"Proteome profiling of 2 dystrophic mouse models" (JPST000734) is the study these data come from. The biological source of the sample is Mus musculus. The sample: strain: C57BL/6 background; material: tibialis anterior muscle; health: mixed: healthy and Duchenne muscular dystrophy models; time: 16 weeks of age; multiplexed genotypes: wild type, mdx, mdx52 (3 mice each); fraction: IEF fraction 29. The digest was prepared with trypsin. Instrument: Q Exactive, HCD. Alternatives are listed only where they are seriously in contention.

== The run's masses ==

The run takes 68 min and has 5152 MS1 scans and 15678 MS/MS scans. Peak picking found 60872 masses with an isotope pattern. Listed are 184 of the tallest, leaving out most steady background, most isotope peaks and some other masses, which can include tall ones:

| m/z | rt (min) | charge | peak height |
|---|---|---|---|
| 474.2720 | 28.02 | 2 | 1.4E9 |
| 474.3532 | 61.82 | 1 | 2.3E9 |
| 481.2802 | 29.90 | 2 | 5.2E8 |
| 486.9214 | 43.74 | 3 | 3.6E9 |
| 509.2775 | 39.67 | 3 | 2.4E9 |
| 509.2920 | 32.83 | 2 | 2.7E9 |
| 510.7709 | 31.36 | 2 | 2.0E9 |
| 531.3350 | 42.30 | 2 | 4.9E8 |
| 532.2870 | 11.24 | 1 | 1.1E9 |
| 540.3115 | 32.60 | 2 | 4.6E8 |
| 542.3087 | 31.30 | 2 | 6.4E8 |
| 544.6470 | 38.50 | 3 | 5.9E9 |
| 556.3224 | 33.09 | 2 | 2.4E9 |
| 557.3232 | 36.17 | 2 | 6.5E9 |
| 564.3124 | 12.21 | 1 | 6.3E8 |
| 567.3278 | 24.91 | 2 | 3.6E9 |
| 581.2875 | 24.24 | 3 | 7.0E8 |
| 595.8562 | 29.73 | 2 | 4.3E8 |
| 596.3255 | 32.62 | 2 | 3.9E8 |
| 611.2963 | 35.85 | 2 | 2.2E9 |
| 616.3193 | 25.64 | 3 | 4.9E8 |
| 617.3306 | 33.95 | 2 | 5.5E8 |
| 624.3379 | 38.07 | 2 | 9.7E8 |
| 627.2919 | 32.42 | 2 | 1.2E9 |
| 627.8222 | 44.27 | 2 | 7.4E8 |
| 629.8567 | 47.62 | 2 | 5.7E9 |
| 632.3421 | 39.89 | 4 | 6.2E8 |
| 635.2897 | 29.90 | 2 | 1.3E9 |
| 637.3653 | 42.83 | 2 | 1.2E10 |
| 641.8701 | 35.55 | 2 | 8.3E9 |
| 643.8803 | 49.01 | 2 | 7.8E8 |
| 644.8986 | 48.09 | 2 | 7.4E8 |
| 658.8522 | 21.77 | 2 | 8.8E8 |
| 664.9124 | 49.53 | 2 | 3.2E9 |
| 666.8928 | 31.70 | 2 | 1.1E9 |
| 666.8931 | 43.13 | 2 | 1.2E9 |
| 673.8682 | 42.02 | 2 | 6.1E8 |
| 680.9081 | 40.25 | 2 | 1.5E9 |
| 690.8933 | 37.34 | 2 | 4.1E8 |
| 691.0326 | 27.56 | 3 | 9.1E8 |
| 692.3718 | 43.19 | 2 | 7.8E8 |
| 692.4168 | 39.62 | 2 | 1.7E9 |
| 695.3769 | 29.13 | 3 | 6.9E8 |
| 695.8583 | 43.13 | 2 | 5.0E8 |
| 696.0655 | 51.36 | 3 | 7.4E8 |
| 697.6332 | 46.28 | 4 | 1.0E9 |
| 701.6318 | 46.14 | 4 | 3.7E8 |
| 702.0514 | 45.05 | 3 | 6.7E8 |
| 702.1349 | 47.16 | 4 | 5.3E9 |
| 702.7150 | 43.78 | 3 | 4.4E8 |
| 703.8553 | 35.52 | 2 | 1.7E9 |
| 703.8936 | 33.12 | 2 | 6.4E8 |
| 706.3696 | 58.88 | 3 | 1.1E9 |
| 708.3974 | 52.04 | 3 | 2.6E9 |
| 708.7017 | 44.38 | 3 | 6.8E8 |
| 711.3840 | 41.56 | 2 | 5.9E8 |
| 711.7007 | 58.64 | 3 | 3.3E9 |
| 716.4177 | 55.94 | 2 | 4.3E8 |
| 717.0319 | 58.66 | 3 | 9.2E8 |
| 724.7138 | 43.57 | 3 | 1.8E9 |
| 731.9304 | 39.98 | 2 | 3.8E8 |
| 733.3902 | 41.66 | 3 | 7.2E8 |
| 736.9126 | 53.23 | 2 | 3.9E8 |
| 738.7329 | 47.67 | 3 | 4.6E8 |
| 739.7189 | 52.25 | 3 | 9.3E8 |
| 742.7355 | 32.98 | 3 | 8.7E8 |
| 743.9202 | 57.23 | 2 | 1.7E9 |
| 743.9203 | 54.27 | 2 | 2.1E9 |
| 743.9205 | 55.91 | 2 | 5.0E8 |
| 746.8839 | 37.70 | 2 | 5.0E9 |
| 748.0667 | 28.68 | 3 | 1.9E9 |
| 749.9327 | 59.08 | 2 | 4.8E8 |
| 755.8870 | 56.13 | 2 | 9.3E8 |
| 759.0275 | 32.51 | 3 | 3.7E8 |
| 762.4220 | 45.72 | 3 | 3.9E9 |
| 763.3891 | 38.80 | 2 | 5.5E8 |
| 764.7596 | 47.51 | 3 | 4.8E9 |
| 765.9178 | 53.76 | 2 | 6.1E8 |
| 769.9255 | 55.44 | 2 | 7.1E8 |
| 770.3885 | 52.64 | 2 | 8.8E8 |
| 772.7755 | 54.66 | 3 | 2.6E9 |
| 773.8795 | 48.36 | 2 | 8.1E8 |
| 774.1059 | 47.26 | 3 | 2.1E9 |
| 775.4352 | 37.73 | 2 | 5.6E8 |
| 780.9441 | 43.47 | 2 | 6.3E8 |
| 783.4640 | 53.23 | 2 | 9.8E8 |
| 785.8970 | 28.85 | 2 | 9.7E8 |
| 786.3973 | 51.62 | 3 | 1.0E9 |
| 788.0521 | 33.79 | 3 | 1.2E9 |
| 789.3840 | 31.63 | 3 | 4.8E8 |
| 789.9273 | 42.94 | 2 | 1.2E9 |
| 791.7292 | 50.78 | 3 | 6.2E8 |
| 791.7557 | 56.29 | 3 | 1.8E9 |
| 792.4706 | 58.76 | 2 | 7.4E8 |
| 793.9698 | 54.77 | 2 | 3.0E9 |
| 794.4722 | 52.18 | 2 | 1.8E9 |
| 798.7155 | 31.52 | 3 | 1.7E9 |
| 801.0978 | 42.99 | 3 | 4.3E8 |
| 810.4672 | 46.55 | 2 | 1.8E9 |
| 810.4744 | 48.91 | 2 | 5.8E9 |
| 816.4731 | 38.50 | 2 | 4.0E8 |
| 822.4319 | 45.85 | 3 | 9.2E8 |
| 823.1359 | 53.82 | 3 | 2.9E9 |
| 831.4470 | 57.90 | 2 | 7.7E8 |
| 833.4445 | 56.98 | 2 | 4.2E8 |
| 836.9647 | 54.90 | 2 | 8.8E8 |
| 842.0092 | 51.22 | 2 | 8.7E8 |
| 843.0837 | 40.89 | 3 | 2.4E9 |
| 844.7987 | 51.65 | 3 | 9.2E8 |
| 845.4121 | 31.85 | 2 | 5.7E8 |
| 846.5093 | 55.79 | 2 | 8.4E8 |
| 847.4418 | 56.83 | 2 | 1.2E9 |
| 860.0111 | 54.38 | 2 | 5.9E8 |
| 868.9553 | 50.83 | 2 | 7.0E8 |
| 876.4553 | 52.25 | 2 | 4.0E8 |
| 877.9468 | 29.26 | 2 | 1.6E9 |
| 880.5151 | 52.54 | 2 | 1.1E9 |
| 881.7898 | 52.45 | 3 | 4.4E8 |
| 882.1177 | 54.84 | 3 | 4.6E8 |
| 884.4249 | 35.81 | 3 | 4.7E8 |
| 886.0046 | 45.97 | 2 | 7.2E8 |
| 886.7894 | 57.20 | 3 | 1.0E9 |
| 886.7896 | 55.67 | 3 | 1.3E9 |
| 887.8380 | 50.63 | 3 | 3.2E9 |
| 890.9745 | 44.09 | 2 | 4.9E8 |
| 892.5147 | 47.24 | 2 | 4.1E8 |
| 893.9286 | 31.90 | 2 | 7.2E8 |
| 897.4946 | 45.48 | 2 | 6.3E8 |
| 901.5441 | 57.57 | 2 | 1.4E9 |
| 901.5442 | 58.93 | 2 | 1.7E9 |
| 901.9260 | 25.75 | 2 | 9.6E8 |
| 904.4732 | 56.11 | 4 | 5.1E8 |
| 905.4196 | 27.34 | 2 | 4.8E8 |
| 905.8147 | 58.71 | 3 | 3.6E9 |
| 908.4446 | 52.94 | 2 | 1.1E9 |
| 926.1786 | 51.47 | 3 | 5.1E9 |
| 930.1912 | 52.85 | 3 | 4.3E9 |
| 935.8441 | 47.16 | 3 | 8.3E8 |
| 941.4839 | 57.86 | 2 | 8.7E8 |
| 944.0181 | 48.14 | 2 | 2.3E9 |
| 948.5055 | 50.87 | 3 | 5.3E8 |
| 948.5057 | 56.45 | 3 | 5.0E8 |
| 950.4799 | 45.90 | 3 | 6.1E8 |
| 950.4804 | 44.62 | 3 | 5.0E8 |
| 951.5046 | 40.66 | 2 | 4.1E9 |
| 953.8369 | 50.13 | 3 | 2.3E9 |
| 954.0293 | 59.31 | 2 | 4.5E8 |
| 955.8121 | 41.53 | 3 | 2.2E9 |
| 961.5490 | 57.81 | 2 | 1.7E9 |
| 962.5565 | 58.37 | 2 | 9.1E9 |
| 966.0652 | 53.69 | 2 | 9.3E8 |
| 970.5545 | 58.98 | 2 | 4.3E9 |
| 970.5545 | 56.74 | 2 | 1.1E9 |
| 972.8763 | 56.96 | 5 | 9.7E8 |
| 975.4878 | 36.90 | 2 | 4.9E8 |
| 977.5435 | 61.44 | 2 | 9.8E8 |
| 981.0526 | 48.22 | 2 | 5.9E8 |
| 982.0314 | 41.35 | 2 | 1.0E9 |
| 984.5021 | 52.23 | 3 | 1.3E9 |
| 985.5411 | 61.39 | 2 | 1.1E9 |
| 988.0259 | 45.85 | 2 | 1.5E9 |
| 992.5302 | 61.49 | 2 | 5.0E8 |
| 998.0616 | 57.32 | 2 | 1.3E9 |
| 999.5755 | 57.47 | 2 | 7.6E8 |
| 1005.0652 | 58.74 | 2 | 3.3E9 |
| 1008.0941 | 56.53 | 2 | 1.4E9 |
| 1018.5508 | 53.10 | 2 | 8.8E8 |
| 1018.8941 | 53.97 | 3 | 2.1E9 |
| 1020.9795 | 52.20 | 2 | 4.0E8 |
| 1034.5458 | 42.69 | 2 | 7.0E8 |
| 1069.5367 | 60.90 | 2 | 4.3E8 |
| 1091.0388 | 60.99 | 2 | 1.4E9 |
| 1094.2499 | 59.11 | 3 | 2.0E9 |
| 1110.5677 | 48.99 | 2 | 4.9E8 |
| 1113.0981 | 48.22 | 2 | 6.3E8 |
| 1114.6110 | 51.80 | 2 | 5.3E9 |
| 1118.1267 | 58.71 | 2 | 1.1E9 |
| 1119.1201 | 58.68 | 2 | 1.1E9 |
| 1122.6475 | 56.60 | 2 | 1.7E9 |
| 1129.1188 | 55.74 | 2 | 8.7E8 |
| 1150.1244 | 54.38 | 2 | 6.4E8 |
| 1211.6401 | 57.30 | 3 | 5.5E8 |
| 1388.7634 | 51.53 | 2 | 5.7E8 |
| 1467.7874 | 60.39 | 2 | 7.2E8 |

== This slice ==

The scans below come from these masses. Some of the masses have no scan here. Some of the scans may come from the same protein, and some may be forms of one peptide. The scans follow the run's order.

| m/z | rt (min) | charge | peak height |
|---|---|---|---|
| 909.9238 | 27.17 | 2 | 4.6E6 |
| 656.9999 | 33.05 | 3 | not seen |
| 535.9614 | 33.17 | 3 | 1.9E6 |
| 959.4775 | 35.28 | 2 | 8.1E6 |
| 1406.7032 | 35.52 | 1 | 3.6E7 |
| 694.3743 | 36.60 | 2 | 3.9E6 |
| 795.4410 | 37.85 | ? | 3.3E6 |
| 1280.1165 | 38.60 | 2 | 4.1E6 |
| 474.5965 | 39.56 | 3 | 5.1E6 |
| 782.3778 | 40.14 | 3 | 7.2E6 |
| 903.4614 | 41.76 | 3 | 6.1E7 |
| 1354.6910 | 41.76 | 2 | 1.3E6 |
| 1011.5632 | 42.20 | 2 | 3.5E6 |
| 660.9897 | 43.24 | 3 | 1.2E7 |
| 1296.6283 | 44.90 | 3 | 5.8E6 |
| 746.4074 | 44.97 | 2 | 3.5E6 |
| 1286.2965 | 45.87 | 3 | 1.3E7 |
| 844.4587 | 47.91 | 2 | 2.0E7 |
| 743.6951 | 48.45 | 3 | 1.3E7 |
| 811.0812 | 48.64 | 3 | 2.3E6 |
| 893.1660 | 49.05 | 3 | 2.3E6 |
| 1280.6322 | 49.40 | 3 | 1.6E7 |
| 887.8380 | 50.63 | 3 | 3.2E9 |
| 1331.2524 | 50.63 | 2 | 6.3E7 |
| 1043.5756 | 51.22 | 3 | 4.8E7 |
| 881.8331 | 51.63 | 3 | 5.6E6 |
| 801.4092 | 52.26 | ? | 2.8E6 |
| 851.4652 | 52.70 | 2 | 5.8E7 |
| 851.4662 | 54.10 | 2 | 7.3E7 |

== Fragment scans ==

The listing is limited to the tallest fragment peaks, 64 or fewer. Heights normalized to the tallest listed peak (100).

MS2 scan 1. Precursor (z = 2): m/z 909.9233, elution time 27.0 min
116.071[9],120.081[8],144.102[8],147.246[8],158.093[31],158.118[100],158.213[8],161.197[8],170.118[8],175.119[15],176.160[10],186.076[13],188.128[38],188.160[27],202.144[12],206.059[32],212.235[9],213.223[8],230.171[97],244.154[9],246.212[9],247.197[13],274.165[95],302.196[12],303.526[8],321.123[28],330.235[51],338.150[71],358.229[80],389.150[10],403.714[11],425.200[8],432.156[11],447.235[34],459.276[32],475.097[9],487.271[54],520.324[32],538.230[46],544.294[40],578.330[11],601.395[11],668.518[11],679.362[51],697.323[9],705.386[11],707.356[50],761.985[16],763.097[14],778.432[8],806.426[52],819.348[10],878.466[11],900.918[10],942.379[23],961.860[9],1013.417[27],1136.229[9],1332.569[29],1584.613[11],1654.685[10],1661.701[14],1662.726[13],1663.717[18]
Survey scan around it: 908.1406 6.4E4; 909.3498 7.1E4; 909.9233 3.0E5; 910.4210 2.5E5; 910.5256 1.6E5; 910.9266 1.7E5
Assignments:
230.171	intact tag
358.229	b1
338.150	y2
487.271	b2
806.426	b5
679.362	a4
330.235	a1
707.356	b4
538.230	y4
544.294	b3
459.276	a2
158.093	y1-NH3
1332.569	y12
321.123	y2-NH3
1013.417	y9
942.379	y8
175.119	y1
900.918	parent-H2O^2
778.432	a5
Leading candidate: [TMT6plex]-QEGYVASSTEAEM[Dioxidation]R
Conf.: strong, 90%

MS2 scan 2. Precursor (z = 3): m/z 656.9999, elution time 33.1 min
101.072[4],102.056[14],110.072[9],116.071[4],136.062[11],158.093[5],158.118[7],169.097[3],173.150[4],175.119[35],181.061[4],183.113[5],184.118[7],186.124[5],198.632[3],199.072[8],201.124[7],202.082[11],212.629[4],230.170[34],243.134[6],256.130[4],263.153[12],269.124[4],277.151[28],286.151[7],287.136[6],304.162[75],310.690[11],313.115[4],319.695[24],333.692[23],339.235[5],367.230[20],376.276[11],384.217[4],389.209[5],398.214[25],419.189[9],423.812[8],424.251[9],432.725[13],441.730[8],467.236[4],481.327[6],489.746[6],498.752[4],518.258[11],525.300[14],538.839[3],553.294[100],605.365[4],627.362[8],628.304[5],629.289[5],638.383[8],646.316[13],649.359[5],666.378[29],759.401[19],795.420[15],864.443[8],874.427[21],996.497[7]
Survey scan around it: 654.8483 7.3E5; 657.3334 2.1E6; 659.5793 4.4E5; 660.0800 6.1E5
Assignments:
553.294	b3
304.162	y2
175.119	y1
230.170	intact tag
666.378	b4
277.151	b3^2
398.214	b5^2
333.692	b4^2
874.427	y7
367.230	b1
759.401	y6
795.420	b5
525.300	a3
102.056	Imm-E
432.725	b6-H2O^2
646.316	y5
202.082	int(SN)
518.258	y4
110.072	Imm-H
424.251	b2
419.189	y3
638.383	a4
864.443	b6-H2O
441.730	b6^2
996.497	b7
184.118	b1^2
286.151	y2-H2O
489.746	b7-H2O^2
287.136	y2-NH3
243.134	int(EI)
629.289	y5-NH3
158.093	y1-NH3
339.235	a1
389.209	b5-H2O^2
628.304	y5-H2O
212.629	b2^2
101.072	Imm-Q
498.752	b7^2
Leading candidate: [TMT6plex]-HGEIESNVN[Deamidated]LQVDER
Conf.: very strong, 99%

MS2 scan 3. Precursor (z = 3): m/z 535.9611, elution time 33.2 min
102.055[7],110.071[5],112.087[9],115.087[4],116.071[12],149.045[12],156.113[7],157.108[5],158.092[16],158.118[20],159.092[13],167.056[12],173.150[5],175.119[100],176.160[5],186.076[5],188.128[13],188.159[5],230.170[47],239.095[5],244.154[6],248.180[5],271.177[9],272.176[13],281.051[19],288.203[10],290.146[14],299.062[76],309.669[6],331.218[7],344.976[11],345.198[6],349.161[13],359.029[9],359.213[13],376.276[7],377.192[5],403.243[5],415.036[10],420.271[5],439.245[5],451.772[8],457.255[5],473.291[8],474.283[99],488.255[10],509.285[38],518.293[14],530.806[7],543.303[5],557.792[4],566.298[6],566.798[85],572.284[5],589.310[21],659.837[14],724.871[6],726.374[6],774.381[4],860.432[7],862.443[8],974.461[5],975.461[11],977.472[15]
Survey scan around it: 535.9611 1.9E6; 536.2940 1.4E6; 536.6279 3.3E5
Assignments:
175.119	y1
474.283	y3
566.798	b6^2
230.170	intact tag
509.285	b5^2
589.310	y4
158.092	y1-NH3
659.837	b7^2
159.092	Imm-W
359.213	b1
288.203	y2
488.255	b2
271.177	y2-NH3
112.087	Imm-R-NH3
473.291	int(K[TMT6plex]D)
451.772	b4^2
331.218	a1
102.055	Imm-E
157.108	y1-H2O
457.255	y3-NH3
572.284	y4-NH3
557.792	b6-H2O^2
Leading candidate: [TMT6plex]-EEGK[TMT6plex]DN[Deamidated]WIR
Conf.: very strong, 99%

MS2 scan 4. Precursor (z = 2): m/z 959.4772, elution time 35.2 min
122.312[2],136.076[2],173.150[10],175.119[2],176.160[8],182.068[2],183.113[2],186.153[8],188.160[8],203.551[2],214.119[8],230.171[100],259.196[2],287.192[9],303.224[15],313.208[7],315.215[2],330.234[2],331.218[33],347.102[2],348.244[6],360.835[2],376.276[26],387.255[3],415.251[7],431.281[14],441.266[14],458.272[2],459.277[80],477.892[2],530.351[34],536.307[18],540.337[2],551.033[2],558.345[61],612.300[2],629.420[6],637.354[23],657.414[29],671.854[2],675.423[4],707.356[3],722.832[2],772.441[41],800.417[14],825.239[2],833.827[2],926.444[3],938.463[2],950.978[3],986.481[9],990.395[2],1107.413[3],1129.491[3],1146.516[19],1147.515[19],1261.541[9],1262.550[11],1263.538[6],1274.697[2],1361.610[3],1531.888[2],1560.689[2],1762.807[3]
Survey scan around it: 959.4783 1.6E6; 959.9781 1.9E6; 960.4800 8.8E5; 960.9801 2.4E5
Assignments:
230.171	intact tag
459.277	b2
558.345	b3
772.441	b5
530.351	a3
331.218	b1
657.414	b4
376.276	y1
637.354	y3
1147.515	y7+i
1146.516	y7
536.307	y2
303.224	a1
800.417	y4
431.281	a2
441.266	b2-H2O
1262.550	y8+i
986.481	y6
1261.541	y8
629.420	a4
1129.491	y7-NH3
540.337	b3-H2O
347.102	int(C[Carbamidomethyl]GE)
136.076	Imm-Y
Leading candidate: [TMT6plex]-TQVVDC[Carbamidomethyl]GEYTC[Carbamidomethyl]K[TMT6plex]
Conf.: very strong, 99%

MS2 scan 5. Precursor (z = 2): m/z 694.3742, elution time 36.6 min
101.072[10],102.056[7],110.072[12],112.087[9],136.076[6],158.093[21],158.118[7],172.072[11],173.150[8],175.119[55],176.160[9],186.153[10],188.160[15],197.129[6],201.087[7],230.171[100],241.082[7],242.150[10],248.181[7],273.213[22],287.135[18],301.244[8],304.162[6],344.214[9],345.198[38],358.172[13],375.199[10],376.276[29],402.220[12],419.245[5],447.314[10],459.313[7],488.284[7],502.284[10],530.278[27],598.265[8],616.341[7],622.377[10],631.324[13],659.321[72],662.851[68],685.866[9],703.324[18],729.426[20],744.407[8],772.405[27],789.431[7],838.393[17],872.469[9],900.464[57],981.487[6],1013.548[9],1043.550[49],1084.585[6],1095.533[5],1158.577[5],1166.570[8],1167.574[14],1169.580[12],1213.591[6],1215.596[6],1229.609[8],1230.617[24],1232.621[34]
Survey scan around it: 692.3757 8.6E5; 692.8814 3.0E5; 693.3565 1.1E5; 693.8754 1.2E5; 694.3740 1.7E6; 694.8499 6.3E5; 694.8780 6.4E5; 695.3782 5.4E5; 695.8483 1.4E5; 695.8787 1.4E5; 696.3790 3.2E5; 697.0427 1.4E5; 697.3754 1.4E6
Assignments: no assignments
Leading candidate: unassigned

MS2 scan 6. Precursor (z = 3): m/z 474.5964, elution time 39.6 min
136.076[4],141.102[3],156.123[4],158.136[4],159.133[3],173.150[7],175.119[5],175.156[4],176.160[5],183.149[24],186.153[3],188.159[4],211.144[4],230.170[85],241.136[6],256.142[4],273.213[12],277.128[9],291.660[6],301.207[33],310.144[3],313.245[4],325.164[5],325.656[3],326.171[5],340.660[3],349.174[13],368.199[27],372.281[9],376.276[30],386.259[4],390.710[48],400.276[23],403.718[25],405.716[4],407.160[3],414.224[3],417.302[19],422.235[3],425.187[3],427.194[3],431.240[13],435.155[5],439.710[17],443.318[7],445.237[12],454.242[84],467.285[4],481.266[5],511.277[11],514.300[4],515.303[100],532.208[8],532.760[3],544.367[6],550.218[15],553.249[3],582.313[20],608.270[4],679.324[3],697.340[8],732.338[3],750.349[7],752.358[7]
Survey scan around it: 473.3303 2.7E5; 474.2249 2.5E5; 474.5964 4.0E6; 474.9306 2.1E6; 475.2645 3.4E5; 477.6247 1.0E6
Assignments: no assignments
Leading candidate: unassigned

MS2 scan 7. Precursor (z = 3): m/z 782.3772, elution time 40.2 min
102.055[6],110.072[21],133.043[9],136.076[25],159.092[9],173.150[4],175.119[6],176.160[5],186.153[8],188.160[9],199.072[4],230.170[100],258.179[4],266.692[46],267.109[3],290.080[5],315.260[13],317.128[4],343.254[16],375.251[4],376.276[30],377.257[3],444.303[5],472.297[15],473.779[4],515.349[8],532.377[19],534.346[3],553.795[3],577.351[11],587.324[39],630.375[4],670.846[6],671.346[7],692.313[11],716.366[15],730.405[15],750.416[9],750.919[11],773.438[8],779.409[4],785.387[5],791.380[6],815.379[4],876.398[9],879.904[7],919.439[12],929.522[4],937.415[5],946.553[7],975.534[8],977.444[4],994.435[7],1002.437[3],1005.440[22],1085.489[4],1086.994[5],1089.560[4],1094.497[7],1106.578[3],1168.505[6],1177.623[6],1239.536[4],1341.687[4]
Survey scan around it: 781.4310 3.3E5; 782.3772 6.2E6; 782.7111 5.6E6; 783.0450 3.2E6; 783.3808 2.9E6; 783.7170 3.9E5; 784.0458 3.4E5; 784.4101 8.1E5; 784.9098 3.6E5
Assignments:
230.170	intact tag
266.692	y2^2
587.324	b3
376.276	y1
136.076	Imm-Y
1005.440	b6
532.377	y2
343.254	b1
716.366	b4
472.297	b2
315.260	a1
876.398	b5
133.043	Imm-C(cam)
515.349	y2-NH3
773.438	y4-NH3
946.553	y6
879.904	y12^2
671.346	y9^2+i
670.846	y9^2
102.055	Imm-E
1168.505	b7
1177.623	y8
290.080	int(EC[Carbamidomethyl])
937.415	y13^2
444.303	a2
929.522	y6-NH3
473.779	y6^2
630.375	y3-NH3
815.379	y11^2
977.444	a6
1089.560	y7-NH3
258.179	y2-NH3^2
1239.536	b8
317.128	int(C[Carbamidomethyl]GV)
1106.578	y7
553.795	y7^2
Leading candidate: [TMT6plex]-LEDEC[Carbamidomethyl]EYAC[Carbamidomethyl]GVE[Methyl]DRK[TMT6plex]
Conf.: strong, 85%

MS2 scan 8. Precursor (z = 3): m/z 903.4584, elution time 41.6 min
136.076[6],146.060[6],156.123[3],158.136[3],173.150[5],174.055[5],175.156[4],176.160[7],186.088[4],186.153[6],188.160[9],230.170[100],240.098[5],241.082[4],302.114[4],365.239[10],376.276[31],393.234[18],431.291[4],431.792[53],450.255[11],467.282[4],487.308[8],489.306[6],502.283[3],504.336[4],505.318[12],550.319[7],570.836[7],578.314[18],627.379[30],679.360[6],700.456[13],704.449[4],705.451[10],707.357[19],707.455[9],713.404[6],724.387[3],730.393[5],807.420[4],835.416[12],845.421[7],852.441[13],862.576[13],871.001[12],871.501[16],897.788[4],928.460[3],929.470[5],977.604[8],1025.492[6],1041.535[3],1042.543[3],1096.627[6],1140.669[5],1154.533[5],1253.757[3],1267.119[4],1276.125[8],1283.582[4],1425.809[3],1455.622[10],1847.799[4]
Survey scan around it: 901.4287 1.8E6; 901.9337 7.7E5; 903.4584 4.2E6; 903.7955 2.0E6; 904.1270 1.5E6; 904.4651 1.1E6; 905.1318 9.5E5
Assignments:
230.170	intact tag
431.792	y3^2
376.276	y1
627.379	y6^2
707.357	b4
578.314	b3
393.234	b1
862.576	y3
505.318	y2
835.416	b5
450.255	b2
1455.622	b10
365.239	a1
487.308	y2-H2O
977.604	y4
550.319	a3
570.836	y5^2
713.404	y8^2
1025.492	b6
679.360	a4
489.306	y4^2
136.076	Imm-Y
1154.533	b7
1140.669	y5
807.420	a5
1283.582	b8
897.788	parent-NH3^3
186.088	int(GQ)
1253.757	y6
1425.809	y8
Leading candidate: [TMT6plex]-YGQEQW[Trp->Kynurenin]EEGDLYDK[TMT6plex]EK[TMT6plex]
Conf.: strong, 90%

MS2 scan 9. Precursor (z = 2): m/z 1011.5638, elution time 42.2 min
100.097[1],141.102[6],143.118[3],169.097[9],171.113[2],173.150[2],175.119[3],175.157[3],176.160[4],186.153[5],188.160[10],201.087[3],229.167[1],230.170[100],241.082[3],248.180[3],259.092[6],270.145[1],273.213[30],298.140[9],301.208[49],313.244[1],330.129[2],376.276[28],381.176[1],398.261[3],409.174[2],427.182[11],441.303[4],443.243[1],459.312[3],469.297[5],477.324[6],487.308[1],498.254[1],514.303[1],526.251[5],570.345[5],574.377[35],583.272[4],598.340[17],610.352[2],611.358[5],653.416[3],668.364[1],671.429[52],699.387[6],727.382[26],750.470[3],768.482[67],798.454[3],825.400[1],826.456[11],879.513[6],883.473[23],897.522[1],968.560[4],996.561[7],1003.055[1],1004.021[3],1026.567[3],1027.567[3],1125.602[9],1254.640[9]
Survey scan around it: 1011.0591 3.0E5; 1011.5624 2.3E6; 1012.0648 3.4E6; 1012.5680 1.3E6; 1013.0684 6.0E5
Assignments:
230.170	intact tag
768.482	y5
671.429	y4
301.208	b1
574.377	y3
273.213	a1
376.276	y1
727.382	b5
883.473	b7
598.340	b4
427.182	int(PAEE)
826.456	b6
298.140	int(PAE)
1125.602	b9
1254.640	b10
169.097	int(PA)
996.561	b8
477.324	y2
879.513	y6-H2O
699.387	a5
141.102	int(PA-CO)
259.092	int(EE)
469.297	b3
570.345	a4
526.251	int(PAEEV)
441.303	a3
968.560	a8
583.272	int(PAEEVG)
798.454	a6
398.261	b2
143.118	int(GI-CO)
1027.567	y7+i
201.087	int(AE)
459.312	y2-H2O
1026.567	y7
750.470	y5-H2O
241.082	int(EE-H2O)
653.416	y4-H2O
330.129	int(AEE)
171.113	int(GI)
897.522	y6
1003.055	parent-NH3^2
Leading candidate: [TMT6plex]-APAEEVGIEEPPPTK[TMT6plex]
Conf.: very strong, 99%

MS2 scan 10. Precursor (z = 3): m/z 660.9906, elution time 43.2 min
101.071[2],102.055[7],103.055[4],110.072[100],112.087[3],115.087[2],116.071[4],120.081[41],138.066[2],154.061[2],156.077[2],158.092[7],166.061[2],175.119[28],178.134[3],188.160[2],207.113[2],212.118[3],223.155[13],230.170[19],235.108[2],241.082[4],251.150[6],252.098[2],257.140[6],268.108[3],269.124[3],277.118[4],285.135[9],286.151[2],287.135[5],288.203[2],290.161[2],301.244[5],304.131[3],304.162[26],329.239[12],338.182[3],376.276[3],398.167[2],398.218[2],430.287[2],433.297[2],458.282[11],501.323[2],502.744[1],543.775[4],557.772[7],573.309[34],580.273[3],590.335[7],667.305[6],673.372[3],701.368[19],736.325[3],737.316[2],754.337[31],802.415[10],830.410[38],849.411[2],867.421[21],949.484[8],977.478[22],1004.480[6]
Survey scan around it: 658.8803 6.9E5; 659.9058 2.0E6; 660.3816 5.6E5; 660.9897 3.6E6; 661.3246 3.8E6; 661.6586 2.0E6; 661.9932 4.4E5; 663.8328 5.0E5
Assignments:
110.072	Imm-H
120.081	Imm-F
830.410	b5
573.309	b3
754.337	y6
175.119	y1
304.162	y2
977.478	b6
867.421	y7
701.368	b4
230.170	intact tag
223.155	int(HI-CO)
329.239	b1
458.282	b2
802.415	a5
285.135	int(FH)
949.484	a6
102.055	Imm-E
557.772	b7^2
158.092	y1-NH3
1004.480	y8
251.150	int(HI)
667.305	y5
257.140	int(FH-CO)
301.244	a1
287.135	y2-NH3
277.118	int(EF)
112.087	Imm-R-NH3
736.325	y6-H2O
673.372	a4
338.182	int(HIS)
580.273	y4
207.113	int(SF-CO)
398.218	int(FHI)
849.411	y7-H2O
737.316	y6-NH3
286.151	y2-H2O
235.108	int(SF)
101.071	Imm-Q
430.287	a2
502.744	y8^2
Leading candidate: [TMT6plex]-VEDQEFHISSFEER
Conf.: very strong, 99%

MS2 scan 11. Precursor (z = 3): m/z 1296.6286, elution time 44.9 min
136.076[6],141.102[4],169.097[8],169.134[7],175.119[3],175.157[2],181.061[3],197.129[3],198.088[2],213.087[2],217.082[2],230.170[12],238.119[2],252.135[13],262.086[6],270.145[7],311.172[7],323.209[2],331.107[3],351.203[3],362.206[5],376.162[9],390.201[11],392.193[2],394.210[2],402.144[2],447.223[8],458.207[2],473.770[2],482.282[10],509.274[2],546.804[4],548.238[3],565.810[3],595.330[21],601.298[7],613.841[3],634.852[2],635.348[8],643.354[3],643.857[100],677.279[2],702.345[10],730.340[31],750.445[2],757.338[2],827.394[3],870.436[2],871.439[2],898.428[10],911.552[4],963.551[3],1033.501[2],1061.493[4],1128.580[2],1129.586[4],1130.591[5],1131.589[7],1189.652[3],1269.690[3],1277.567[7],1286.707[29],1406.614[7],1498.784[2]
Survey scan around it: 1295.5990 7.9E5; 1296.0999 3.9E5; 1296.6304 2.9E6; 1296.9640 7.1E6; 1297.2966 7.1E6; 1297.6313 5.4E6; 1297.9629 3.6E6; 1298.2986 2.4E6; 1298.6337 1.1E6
Assignments:
643.857	y8^2
730.340	b5
1286.707	y8
595.330	y7^2
252.135	int(PAT-H2O)
230.170	intact tag
390.201	b1
898.428	b7
702.345	a5
482.282	y5^2
376.162	y2-NH3
635.348	y8-NH3^2
169.097	int(PA)
447.223	b2
311.172	int(PVN)
601.298	b4
270.145	int(PAT)
1406.614	b11
1277.567	b10
169.134	int(PV-CO)
136.076	Imm-Y
262.086	int(NM[Oxidation])
362.206	a1
1061.493	b8
141.102	int(PA-CO)
546.804	y6^2
175.119	y1
197.129	int(PV)
963.551	y5
1189.652	y7
1269.690	y8-NH3
827.394	b6
548.238	int(PAYTD)
634.852	y8-H2O^2
1033.501	a8
750.445	y3
1498.784	y10
871.439	a7+i
458.207	int(PVNM[Oxidation])
870.436	a7
217.082	int(TD)
677.279	int(PAYTDE)
473.770	y5-NH3^2
213.087	int(PD)
Leading candidate: [TMT6plex]-C[Carbamidomethyl]GPGEPAYTDEPVNM[Oxidation]SAPATVPDPPENVK[TMT6plex]W[Dioxidation]R
Conf.: moderate, 70%
Lower-ranked matches: [TMT6plex]-C[Carbamidomethyl]GPGEPAYTDEPVNMSAP[Oxidation]ATVPDPPENVK[TMT6plex]W[Dioxidation]R (very weak, 10%); [TMT6plex]-C[Carbamidomethyl]GPGEPAYTDEP[Oxidation]VNMSAPATVPDPPENVK[TMT6plex]W[Dioxidation]R (very weak, 10%)
The doubt is over which residue is modified.

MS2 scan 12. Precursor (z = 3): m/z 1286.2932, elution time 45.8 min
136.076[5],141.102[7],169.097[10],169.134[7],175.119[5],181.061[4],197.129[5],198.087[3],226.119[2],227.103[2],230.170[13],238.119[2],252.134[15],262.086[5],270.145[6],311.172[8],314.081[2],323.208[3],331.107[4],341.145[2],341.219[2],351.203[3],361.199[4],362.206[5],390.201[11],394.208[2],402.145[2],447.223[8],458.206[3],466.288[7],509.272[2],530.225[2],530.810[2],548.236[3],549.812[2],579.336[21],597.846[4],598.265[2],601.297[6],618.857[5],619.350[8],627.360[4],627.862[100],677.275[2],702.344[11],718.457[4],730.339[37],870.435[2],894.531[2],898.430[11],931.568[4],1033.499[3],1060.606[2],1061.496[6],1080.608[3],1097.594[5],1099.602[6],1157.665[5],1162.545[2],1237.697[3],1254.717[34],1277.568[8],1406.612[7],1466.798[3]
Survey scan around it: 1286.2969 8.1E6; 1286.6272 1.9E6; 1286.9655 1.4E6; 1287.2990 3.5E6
Assignments:
627.862	y8^2
730.339	b5
1254.717	y8
579.336	y7^2
252.134	int(PAT-H2O)
230.170	intact tag
702.344	a5
898.430	b7
390.201	b1
169.097	int(PA)
619.350	y8-NH3^2
447.223	b2
1277.568	b10
466.288	y5^2
169.134	int(PV-CO)
1406.612	b11
141.102	int(PA-CO)
1061.496	b8
270.145	int(PAT)
601.297	b4
362.206	a1
175.119	y1
136.076	Imm-Y
618.857	y8-H2O^2
197.129	int(PV)
1157.665	y7
361.199	y2
718.457	y3
931.568	y5
1237.697	y8-NH3
1466.798	y10
548.236	int(PAYTD)
1033.499	a8
1060.606	y6
227.103	int(EP)
894.531	int(PPENVK[TMT6plex])
341.145	int(PEN)
530.810	y6^2
870.435	a7
1162.545	b9
677.275	int(PAYTDE)
Leading candidate: [TMT6plex]-C[Carbamidomethyl]GPGEPAYTDEPVN[Deamidated]M[Oxidation]SAPATVPDPPENVK[TMT6plex]WR
Conf.: moderate, 65%
Lower-ranked matches: [TMT6plex]-C[Carbamidomethyl]GPGEPAYTDEPVNM[Oxidation]SAPATVPDPPENVK[TMT6plex]WR via the M+1 peak (very weak, 15%)
A deamidated peptide is hard to tell from a heavier isotope of the unmodified one.

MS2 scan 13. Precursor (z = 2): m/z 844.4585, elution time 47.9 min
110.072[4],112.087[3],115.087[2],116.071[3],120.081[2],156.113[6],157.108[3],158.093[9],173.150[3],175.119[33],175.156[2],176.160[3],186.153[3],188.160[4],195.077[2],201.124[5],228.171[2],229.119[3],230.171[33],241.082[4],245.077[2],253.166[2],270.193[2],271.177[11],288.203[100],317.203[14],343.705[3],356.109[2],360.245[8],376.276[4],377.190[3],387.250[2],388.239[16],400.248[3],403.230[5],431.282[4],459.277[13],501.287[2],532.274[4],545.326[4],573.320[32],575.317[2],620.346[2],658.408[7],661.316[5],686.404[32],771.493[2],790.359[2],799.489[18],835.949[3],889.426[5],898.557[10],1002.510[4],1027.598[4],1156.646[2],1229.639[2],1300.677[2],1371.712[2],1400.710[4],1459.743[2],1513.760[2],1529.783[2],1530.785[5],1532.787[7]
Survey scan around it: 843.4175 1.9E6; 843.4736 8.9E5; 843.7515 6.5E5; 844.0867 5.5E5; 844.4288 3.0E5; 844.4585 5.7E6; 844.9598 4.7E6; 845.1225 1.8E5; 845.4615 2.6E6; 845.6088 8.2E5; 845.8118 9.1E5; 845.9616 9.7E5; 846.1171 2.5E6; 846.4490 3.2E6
Assignments:
288.203	y2
230.171	intact tag
175.119	y1
573.320	b4
686.404	b5
799.489	b6
388.239	b2
317.203	b1
459.277	b3
271.177	y2-NH3
898.557	b7
158.093	y1-NH3
360.245	a2
658.408	a5
889.426	y7
403.230	y3
201.124	int(VE-CO)
661.316	y5
1400.710	b11
532.274	y4
431.282	a3
1002.510	y8
1027.598	b8
545.326	a4
112.087	Imm-R-NH3
835.949	parent-NH3^2
229.119	int(VE)
157.108	y1-H2O
1229.639	y10
270.193	y2-H2O
1371.712	y12
1300.677	y11
790.359	y6
771.493	a6
245.077	int(ED)
1156.646	b9
Leading candidate: [TMT6plex]-SAANLIVEEEDLR
Conf.: very strong, 99%

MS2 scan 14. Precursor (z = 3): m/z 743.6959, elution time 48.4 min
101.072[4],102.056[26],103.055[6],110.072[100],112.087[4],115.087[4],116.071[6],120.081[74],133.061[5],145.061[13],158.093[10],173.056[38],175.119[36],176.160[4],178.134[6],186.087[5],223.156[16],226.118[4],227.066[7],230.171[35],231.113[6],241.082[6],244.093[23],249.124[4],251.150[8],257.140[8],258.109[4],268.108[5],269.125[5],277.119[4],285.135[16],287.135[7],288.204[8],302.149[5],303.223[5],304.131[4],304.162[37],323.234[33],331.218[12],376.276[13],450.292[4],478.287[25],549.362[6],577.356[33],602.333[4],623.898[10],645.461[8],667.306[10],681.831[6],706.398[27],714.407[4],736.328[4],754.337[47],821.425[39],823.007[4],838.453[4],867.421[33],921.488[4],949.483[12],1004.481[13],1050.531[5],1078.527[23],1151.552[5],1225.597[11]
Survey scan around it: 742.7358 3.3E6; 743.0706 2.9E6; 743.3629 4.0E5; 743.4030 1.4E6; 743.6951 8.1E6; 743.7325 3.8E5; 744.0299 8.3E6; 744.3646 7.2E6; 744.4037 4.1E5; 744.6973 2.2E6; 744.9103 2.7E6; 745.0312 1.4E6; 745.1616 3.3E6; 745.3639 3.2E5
Against scan 10, the neutral mass is about 248.12 Da heavier. Recurring here: scan 10's y1, y2, y5, y6, y7 and y8. Moved by the same mass: scan 10's b1 to 577.356 (b3 here), b2 to 706.398 (b4 here), b3 to 821.425 (b5 here), b4 to 949.483 (b6 here), b5 to 1078.527 (b7 here).
Assignments:
110.072	Imm-H
120.081	Imm-F
754.337	y6
821.425	b5
304.162	y2
175.119	y1
230.171	intact tag
867.421	y7
577.356	b3
706.398	b4
102.056	Imm-E
478.287	b2
1078.527	b7
244.093	int(DQ)
223.156	int(HI-CO)
285.135	int(FH)
1004.481	y8
949.483	b6
331.218	b1
1225.597	b8
158.093	y1-NH3
667.306	y5
251.150	int(HI)
257.140	int(FH-CO)
287.135	y2-NH3
681.831	b9^2
549.362	a3
303.223	a1
1050.531	a7
1151.552	y9
450.292	a2
249.124	int(EF-CO)
101.072	Imm-Q
277.119	int(EF)
736.328	y6-H2O
258.109	int(QE)
112.087	Imm-R-NH3
921.488	a6
Leading candidate: [TMT6plex]-TFVEDQEFHISSFEER
Conf.: very strong, 99%

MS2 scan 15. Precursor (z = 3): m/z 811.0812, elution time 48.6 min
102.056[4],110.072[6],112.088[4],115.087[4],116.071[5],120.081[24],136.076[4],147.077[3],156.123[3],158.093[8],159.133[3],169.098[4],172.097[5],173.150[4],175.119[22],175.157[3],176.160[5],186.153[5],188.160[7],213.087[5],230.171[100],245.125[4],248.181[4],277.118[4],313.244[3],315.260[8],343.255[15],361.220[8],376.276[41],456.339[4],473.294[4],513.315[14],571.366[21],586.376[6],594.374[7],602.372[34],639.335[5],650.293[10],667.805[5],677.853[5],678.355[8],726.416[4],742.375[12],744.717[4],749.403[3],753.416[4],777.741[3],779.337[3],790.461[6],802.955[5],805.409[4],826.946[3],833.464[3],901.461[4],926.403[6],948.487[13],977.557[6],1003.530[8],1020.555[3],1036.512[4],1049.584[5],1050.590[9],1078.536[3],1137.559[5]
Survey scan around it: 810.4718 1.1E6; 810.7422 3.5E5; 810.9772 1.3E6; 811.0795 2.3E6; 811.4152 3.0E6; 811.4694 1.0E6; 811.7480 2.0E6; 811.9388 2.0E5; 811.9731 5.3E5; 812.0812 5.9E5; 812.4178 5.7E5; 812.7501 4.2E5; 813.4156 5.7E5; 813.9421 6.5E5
Assignments:
230.171	intact tag
120.081	Imm-F
175.119	y1
948.487	b5
742.375	y10^2
650.293	y5
361.220	y3
158.093	y1-NH3
678.355	y9^2+i
926.403	y7
677.853	y9^2
753.416	b8^2
112.088	Imm-R-NH3
102.056	Imm-E
245.125	y2-NH3
805.409	parent-NH3^3
833.464	b4
826.946	b9^2
779.337	y6
Leading candidate: [TMT6plex]-VFEK[Succinyl]DEAK[TMT6plex]FEC[Carbamidomethyl]EVSR
Conf.: strong, 85%

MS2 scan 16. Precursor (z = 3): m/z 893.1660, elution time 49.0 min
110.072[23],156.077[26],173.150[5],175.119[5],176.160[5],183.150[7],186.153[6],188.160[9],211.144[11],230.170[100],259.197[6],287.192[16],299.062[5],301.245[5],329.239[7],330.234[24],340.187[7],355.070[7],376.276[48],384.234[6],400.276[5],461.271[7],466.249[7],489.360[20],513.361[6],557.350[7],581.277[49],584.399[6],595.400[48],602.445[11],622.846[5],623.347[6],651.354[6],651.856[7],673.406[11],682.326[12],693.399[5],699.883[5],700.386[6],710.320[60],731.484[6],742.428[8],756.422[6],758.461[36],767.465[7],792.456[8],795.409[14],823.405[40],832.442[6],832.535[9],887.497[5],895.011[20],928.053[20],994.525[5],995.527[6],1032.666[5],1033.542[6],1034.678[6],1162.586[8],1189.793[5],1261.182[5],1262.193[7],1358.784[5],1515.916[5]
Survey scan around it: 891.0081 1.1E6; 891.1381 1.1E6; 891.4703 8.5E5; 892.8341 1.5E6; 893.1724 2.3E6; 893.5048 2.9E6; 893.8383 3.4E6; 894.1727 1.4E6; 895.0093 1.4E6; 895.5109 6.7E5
Assignments: no assignments
Leading candidate: unknown

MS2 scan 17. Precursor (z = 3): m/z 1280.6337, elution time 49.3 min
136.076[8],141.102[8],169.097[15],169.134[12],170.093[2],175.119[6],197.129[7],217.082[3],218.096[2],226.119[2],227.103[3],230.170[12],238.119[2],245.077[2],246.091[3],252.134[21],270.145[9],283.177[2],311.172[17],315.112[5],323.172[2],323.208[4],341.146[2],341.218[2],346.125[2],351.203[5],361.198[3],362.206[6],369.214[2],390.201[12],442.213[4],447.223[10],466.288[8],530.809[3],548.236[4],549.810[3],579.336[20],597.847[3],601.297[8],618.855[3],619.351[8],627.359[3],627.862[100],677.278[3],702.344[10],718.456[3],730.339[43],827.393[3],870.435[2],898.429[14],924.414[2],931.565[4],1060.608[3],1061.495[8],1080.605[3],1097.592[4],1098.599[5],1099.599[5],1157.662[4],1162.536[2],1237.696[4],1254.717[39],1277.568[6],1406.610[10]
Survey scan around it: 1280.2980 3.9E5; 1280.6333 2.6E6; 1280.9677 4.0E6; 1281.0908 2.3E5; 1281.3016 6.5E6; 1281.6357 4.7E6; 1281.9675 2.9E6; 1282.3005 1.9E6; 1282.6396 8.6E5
Assignments:
627.862	y8^2
730.339	b5
1254.717	y8
252.134	int(PAT-H2O)
579.336	y7^2
311.172	int(PVN)
169.097	int(PA)
898.429	b7
230.170	intact tag
390.201	b1
169.134	int(PV-CO)
702.344	a5
1406.610	b11
447.223	b2
270.145	int(PAT)
136.076	Imm-Y
141.102	int(PA-CO)
1061.495	b8
619.351	y8-NH3^2
601.297	b4
466.288	y5^2
197.129	int(PV)
175.119	y1
362.206	a1
1277.568	b10
1157.662	y7
548.236	int(PAYTD)
931.565	y5
442.213	int(PVNM)
1237.696	y8-NH3
246.091	int(NM)
530.809	y6^2
718.456	y3
677.278	int(PAYTDE)
1060.608	y6
217.082	int(TD)
827.393	b6
618.855	y8-H2O^2
227.103	int(EP)
361.198	y2
218.096	int(NM-CO)
245.077	int(DE)
1162.536	b9
870.435	a7
369.214	int(PATV)
341.146	int(PEN)
346.125	int(TDE)
Leading candidate: [TMT6plex]-C[Carbamidomethyl]GPGEPAYTDEPVNMSAPATVPDPPENVK[TMT6plex]WR
Conf.: very strong, 99%

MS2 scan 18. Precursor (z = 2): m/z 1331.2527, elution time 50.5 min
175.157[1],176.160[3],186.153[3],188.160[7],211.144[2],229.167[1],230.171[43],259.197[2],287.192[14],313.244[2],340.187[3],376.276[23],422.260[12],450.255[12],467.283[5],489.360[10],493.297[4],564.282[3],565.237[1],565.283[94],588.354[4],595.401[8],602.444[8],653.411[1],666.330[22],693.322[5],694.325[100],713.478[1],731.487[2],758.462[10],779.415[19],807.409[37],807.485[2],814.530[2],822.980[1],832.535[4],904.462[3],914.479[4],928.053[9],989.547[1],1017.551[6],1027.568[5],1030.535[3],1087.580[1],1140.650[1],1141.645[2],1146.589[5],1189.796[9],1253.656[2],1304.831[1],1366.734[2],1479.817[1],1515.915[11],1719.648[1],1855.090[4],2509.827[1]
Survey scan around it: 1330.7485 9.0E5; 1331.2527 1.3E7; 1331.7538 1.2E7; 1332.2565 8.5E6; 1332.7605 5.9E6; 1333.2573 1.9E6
Assignments:
694.325	b4
565.283	b3
230.171	intact tag
807.409	b5
376.276	y1
666.330	a4
779.415	a5
287.192	b1
422.260	a2
450.255	b2
1515.915	y9
489.360	y2
758.462	y9^2
1189.796	y6
928.053	y12^2
602.444	y3
1017.551	b7
1146.589	b8
1855.090	y12
588.354	int(K[TMT6plex]TE)
914.479	int(PNDK[TMT6plex]TE)
832.535	y5
904.462	b6
1030.535	b14^2
340.187	int(EIP)
259.197	a1
814.530	y5-H2O
211.144	int(IP)
731.487	y4
822.980	y10^2
989.547	a7
1304.831	y7
713.478	y4-H2O
Leading candidate: [TMT6plex]-GYDEIPLEPNDK[TMT6plex]TEILK[TMT6plex]
Conf.: very strong, 99%

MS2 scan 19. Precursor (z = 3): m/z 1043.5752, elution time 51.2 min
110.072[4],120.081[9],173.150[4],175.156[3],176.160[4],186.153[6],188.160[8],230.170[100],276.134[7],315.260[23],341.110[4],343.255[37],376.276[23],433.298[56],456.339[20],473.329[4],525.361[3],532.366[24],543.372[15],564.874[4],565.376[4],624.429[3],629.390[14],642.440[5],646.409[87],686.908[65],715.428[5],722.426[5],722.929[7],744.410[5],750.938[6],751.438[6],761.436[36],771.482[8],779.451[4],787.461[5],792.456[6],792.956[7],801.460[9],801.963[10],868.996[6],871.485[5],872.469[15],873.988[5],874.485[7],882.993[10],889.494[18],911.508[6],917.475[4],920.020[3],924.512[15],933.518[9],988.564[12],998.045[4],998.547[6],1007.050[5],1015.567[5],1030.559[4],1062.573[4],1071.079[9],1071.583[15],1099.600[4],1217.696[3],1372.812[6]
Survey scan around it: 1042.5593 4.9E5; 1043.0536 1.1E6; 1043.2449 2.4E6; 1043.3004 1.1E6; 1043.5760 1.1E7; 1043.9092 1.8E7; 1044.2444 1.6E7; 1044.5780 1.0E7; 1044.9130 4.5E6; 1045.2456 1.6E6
Assignments:
230.170	intact tag
646.409	y4
686.908	b8^2
433.298	y2
343.255	b1
761.436	y5
532.366	y3
315.260	a1
376.276	y1
456.339	b2
889.494	y6
543.372	b3
1071.583	b15^2+i
924.512	b13-H2O^2
872.469	y6-NH3
629.390	b7^2
988.564	y7
882.993	b12^2
801.963	b11^2+i
933.518	b13^2
1071.079	b15^2
801.460	b11^2
120.081	Imm-F
771.482	b5
792.956	b11-NH3^2
722.929	b9^2+i
874.485	b12-NH3^2
276.134	int(FQ)
1372.812	b8
998.547	b14-NH3^2
792.456	b11-H2O^2
751.438	b10^2+i
750.938	b10^2
722.426	b9^2
1007.050	b14^2
642.440	b4
873.988	b12-H2O^2
744.410	y5-NH3
998.045	b14-H2O^2
565.376	b6^2+i
1062.573	b15-NH3^2
1099.600	y8-NH3
564.874	b6^2
525.361	b3-H2O
624.429	b4-H2O
Leading candidate: [TMT6plex]-ILSVEK[TMT6plex]EDAGTYTFQVQN[Deamidated]NVGK[TMT6plex]
Conf.: strong, 95%

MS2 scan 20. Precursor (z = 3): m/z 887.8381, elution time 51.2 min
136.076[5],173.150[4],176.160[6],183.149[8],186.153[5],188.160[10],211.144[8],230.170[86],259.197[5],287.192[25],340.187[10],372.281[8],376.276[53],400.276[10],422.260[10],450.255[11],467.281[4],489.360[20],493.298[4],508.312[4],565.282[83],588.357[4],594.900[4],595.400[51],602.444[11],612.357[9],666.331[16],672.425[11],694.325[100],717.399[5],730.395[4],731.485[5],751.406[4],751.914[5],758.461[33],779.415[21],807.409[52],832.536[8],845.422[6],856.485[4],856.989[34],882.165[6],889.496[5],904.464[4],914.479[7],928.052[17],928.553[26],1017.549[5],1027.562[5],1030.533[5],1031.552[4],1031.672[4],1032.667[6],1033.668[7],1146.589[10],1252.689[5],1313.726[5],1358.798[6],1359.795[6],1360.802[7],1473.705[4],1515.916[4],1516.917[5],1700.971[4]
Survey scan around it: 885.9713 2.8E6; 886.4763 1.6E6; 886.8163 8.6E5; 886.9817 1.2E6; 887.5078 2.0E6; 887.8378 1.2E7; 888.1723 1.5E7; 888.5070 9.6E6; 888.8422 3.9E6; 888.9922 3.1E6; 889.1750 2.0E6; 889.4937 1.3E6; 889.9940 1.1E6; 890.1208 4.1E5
Same neutral mass as scan 18, at another charge. Shared peaks include that scan's y1, y2, y3, y4, y5, y9, y9^2 and y12^2.
Assignments:
694.325	b4
230.170	intact tag
565.282	b3
376.276	y1
807.409	b5
595.400	y6^2
758.461	y9^2
928.553	y12^2+i
287.192	b1
779.415	a5
489.360	y2
928.052	y12^2
666.331	a4
450.255	b2
602.444	y3
1146.589	b8
340.187	int(EIP)
422.260	a2
183.149	int(IP-CO)
832.536	y5
211.144	int(IP)
914.479	int(PNDK[TMT6plex]TE)
882.165	parent-NH3^3
1030.533	b14^2
259.197	a1
731.485	y4
1516.917	y9+i
136.076	Imm-Y
1017.549	b7
1515.916	y9
904.464	b6
588.357	int(K[TMT6plex]TE)
Leading candidate: [TMT6plex]-GYDEIPLEPNDK[TMT6plex]TEILK[TMT6plex]
Conf.: very strong, 99%

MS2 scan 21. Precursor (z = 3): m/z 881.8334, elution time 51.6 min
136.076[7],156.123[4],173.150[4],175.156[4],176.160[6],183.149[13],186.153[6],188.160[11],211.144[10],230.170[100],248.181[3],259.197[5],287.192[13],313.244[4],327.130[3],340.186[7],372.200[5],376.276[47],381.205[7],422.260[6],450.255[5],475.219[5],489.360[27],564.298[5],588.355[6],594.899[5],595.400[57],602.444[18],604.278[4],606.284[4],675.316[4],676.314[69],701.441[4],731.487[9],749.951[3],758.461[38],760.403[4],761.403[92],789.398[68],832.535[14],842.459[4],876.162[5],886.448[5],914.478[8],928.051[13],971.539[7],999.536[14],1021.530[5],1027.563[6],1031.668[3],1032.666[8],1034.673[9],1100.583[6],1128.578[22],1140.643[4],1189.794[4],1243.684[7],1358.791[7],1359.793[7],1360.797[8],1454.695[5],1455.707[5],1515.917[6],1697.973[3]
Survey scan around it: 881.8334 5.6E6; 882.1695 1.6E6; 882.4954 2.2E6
Compared with scan 18, the neutral mass is about 18.01 Da lighter. Shared peaks include scan 18's y2, y3, y4, y5, y6, y9, y9^2 and y12^2. Shifted by that mass: that scan's b4 to 676.314, b5 to 789.398, b6 to 886.448, b7 to 999.536, b8 to 1128.578.
Assignments:
230.170	intact tag
761.403	a5
676.314	b4
789.398	b5
595.400	y6^2
376.276	y1
758.461	y9^2
489.360	y2
1128.578	b8
602.444	y3
999.536	b7
832.535	y5
183.149	int(IP-CO)
287.192	b1
928.051	y12^2
211.144	int(IP)
731.487	y4
914.478	int(PNDK[TMT6plex]TE)
971.539	a7
136.076	Imm-Y
340.186	int(EIP)
1515.917	y9
1100.583	a8
588.355	int(K[TMT6plex]TE)
422.260	a2
1455.707	b11+i
1021.530	b14^2
876.162	parent-NH3^3
450.255	b2
886.448	b6
1454.695	b11
259.197	a1
701.441	int(K[TMT6plex]TEI)
1189.794	y6
749.951	y9-NH3^2
327.130	int(PND)
Leading candidate: [TMT6plex]-GYD[Dehydrated]EIPLEPNDK[TMT6plex]TEILK[TMT6plex]
Conf.: moderate, 80%
Lower-ranked matches: [TMT6plex]-GYDE[Dehydrated]IPLEPNDK[TMT6plex]TEILK[TMT6plex] (very weak, 10%)
The doubt is over which residue is modified.

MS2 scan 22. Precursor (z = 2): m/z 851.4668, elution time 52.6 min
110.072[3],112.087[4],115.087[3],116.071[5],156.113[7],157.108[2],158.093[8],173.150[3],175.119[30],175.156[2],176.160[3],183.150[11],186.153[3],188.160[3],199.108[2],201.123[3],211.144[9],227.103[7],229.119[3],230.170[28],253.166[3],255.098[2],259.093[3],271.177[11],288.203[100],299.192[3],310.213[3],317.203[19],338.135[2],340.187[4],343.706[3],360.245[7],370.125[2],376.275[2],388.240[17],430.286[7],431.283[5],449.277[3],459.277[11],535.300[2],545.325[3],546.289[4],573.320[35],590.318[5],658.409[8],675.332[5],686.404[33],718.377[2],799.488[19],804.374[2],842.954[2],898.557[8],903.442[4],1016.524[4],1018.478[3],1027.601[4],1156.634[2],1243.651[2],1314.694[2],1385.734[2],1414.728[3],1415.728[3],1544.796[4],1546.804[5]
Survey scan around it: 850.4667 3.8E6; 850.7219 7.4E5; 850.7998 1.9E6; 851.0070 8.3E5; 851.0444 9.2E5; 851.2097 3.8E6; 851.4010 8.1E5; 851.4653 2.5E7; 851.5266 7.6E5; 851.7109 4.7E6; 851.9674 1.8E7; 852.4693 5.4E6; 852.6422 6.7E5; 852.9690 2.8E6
Compared with scan 13, the neutral mass is about 14.02 Da heavier. Recurring here: scan 13's b4, b5, b6, b7, b8, b9, y1 and y2. Moved by the same mass: scan 13's b11 to 1414.728, y4 to 546.289, y5 to 675.332, y6 to 804.374, y7 to 903.442.
Assignments:
288.203	y2
573.320	b4
686.404	b5
175.119	y1
230.170	intact tag
317.203	b1
799.488	b6
388.240	b2
459.277	b3
271.177	y2-NH3
898.557	b7
158.093	y1-NH3
658.409	a5
360.245	a2
675.332	y5
431.283	a3
546.289	y4
1027.601	b8
903.442	y7
112.087	Imm-R-NH3
1016.524	y8
1415.728	b11+i
259.093	int(EE)
229.119	int(VE)
1414.728	b11
201.123	int(VE-CO)
545.325	a4
1243.651	y10
157.108	y1-H2O
1314.694	y11
842.954	parent-NH3^2
1156.634	b9
1385.734	y12
804.374	y6
Leading candidate: [TMT6plex]-SAANLIVEEE[Methyl]DLR
Conf.: moderate, 70%
Lower-ranked matches: [TMT6plex]-SAANLIVEEED[Methyl]LR (very weak, 15%)
The doubt is over which residue is modified.

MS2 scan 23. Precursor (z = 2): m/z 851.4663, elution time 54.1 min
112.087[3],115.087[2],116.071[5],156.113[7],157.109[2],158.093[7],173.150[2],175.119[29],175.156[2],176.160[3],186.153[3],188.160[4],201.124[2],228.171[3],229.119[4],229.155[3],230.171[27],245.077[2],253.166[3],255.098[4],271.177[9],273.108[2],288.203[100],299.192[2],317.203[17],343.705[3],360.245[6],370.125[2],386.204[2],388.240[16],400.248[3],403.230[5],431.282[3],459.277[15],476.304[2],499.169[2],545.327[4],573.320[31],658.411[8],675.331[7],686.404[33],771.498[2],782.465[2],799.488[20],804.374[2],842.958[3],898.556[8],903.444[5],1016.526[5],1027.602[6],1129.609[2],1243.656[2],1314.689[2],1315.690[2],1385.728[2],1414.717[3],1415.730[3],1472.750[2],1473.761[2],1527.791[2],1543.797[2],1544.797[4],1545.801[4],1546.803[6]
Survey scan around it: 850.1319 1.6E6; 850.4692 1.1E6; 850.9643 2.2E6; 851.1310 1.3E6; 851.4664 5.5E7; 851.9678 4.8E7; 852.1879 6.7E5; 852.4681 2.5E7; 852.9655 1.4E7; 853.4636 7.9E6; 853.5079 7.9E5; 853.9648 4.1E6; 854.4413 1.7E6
Assignments:
288.203	y2
686.404	b5
573.320	b4
175.119	y1
230.171	intact tag
799.488	b6
317.203	b1
388.240	b2
459.277	b3
271.177	y2-NH3
898.556	b7
658.411	a5
158.093	y1-NH3
675.331	y5
360.245	a2
1027.602	b8
1016.526	y8
403.230	y3
903.444	y7
545.327	a4
229.119	int(VE)
255.098	int(EE[Methyl]-H2O)
1415.730	b11+i
112.087	Imm-R-NH3
431.282	a3
1414.717	b11
842.958	parent-NH3^2
1243.656	y10
157.109	y1-H2O
771.498	a6
1129.609	y9
201.124	int(VE-CO)
1385.728	y12
386.204	y3-NH3
245.077	int(ED)
804.374	y6
1315.690	y11+i
1314.689	y11
273.108	int(EE[Methyl])
782.465	b6-NH3
Leading candidate: [TMT6plex]-SAANLIVEE[Methyl]EDLR
Conf.: weak, 45%
Lower-ranked matches: [TMT6plex]-SAANLIVEEE[Methyl]DLR (weak, 45%)
The doubt is over which residue is modified.

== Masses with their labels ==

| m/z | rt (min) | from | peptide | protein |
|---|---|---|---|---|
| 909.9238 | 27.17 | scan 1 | [TMT6plex]-QEGYVASSTEAEM[Dioxidation]R | Ttn |
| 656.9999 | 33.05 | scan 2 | [TMT6plex]-HGEIESNVN[Deamidated]LQVDER | Ttn |
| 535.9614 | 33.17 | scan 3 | [TMT6plex]-EEGK[TMT6plex]DN[Deamidated]WIR | Ttn |
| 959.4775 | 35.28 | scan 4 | [TMT6plex]-TQVVDC[Carbamidomethyl]GEYTC[Carbamidomethyl]K[TMT6plex] | Ttn |
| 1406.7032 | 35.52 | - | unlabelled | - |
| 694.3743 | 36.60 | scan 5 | unlabelled | - |
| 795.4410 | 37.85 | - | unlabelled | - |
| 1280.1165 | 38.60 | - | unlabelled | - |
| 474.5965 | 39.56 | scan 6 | unlabelled | - |
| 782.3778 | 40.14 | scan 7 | [TMT6plex]-LEDEC[Carbamidomethyl]EYAC[Carbamidomethyl]GVE[Methyl]DRK[TMT6plex] | Ttn |
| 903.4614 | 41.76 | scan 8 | [TMT6plex]-YGQEQW[Trp->Kynurenin]EEGDLYDK[TMT6plex]EK[TMT6plex] | Ttn |
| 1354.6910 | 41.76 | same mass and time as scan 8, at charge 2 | [TMT6plex]-YGQEQW[Trp->Kynurenin]EEGDLYDK[TMT6plex]EK[TMT6plex] | Ttn |
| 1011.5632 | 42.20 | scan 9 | [TMT6plex]-APAEEVGIEEPPPTK[TMT6plex] | Ttn |
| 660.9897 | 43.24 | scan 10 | [TMT6plex]-VEDQEFHISSFEER | Ttn |
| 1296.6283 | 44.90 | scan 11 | [TMT6plex]-C[Carbamidomethyl]GPGEPAYTDEPVNM[Oxidation]SAPATVPDPPENVK[TMT6plex]W[Dioxidation]R (site uncertain) | Ttn |
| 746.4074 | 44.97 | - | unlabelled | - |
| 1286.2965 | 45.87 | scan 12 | [TMT6plex]-C[Carbamidomethyl]GPGEPAYTDEPVN[Deamidated]M[Oxidation]SAPATVPDPPENVK[TMT6plex]WR (uncertain) | Ttn |
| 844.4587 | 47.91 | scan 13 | [TMT6plex]-SAANLIVEEEDLR | Ttn |
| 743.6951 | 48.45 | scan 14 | [TMT6plex]-TFVEDQEFHISSFEER | Ttn |
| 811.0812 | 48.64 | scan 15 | [TMT6plex]-VFEK[Succinyl]DEAK[TMT6plex]FEC[Carbamidomethyl]EVSR | Ttn |
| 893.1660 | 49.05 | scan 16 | unlabelled | - |
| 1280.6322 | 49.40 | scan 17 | [TMT6plex]-C[Carbamidomethyl]GPGEPAYTDEPVNMSAPATVPDPPENVK[TMT6plex]WR | Ttn |
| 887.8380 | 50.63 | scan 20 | [TMT6plex]-GYDEIPLEPNDK[TMT6plex]TEILK[TMT6plex] | Ttn |
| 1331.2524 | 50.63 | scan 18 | [TMT6plex]-GYDEIPLEPNDK[TMT6plex]TEILK[TMT6plex] | Ttn |
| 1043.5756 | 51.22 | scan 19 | [TMT6plex]-ILSVEK[TMT6plex]EDAGTYTFQVQN[Deamidated]NVGK[TMT6plex] | Ttn |
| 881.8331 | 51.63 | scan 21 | [TMT6plex]-GYD[Dehydrated]EIPLEPNDK[TMT6plex]TEILK[TMT6plex] (site uncertain) | Ttn |
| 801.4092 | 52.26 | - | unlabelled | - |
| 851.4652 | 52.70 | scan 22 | [TMT6plex]-SAANLIVEEE[Methyl]DLR (site uncertain) | Ttn |
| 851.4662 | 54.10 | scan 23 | [TMT6plex]-SAANLIVEE[Methyl]EDLR (site uncertain) | Ttn |

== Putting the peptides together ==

- Scans 1, 2, 3, 4, 7, 8, 9, 10, 11, 12, 13, 14, 15, 17, 18, 19, 20, 21, 22 and 23: 14 peptides of Titin (Ttn, A2ASS6). These scans cover residues 346-359, 1240-1255, 1690-1705, 4406-4417, 6651-6672, 9421-9435, 10494-10508, 13130-13146, 13640-13654, 14512-14524, 14675-14689, 15121-15129 and 15356-15386 of its 35213 residues.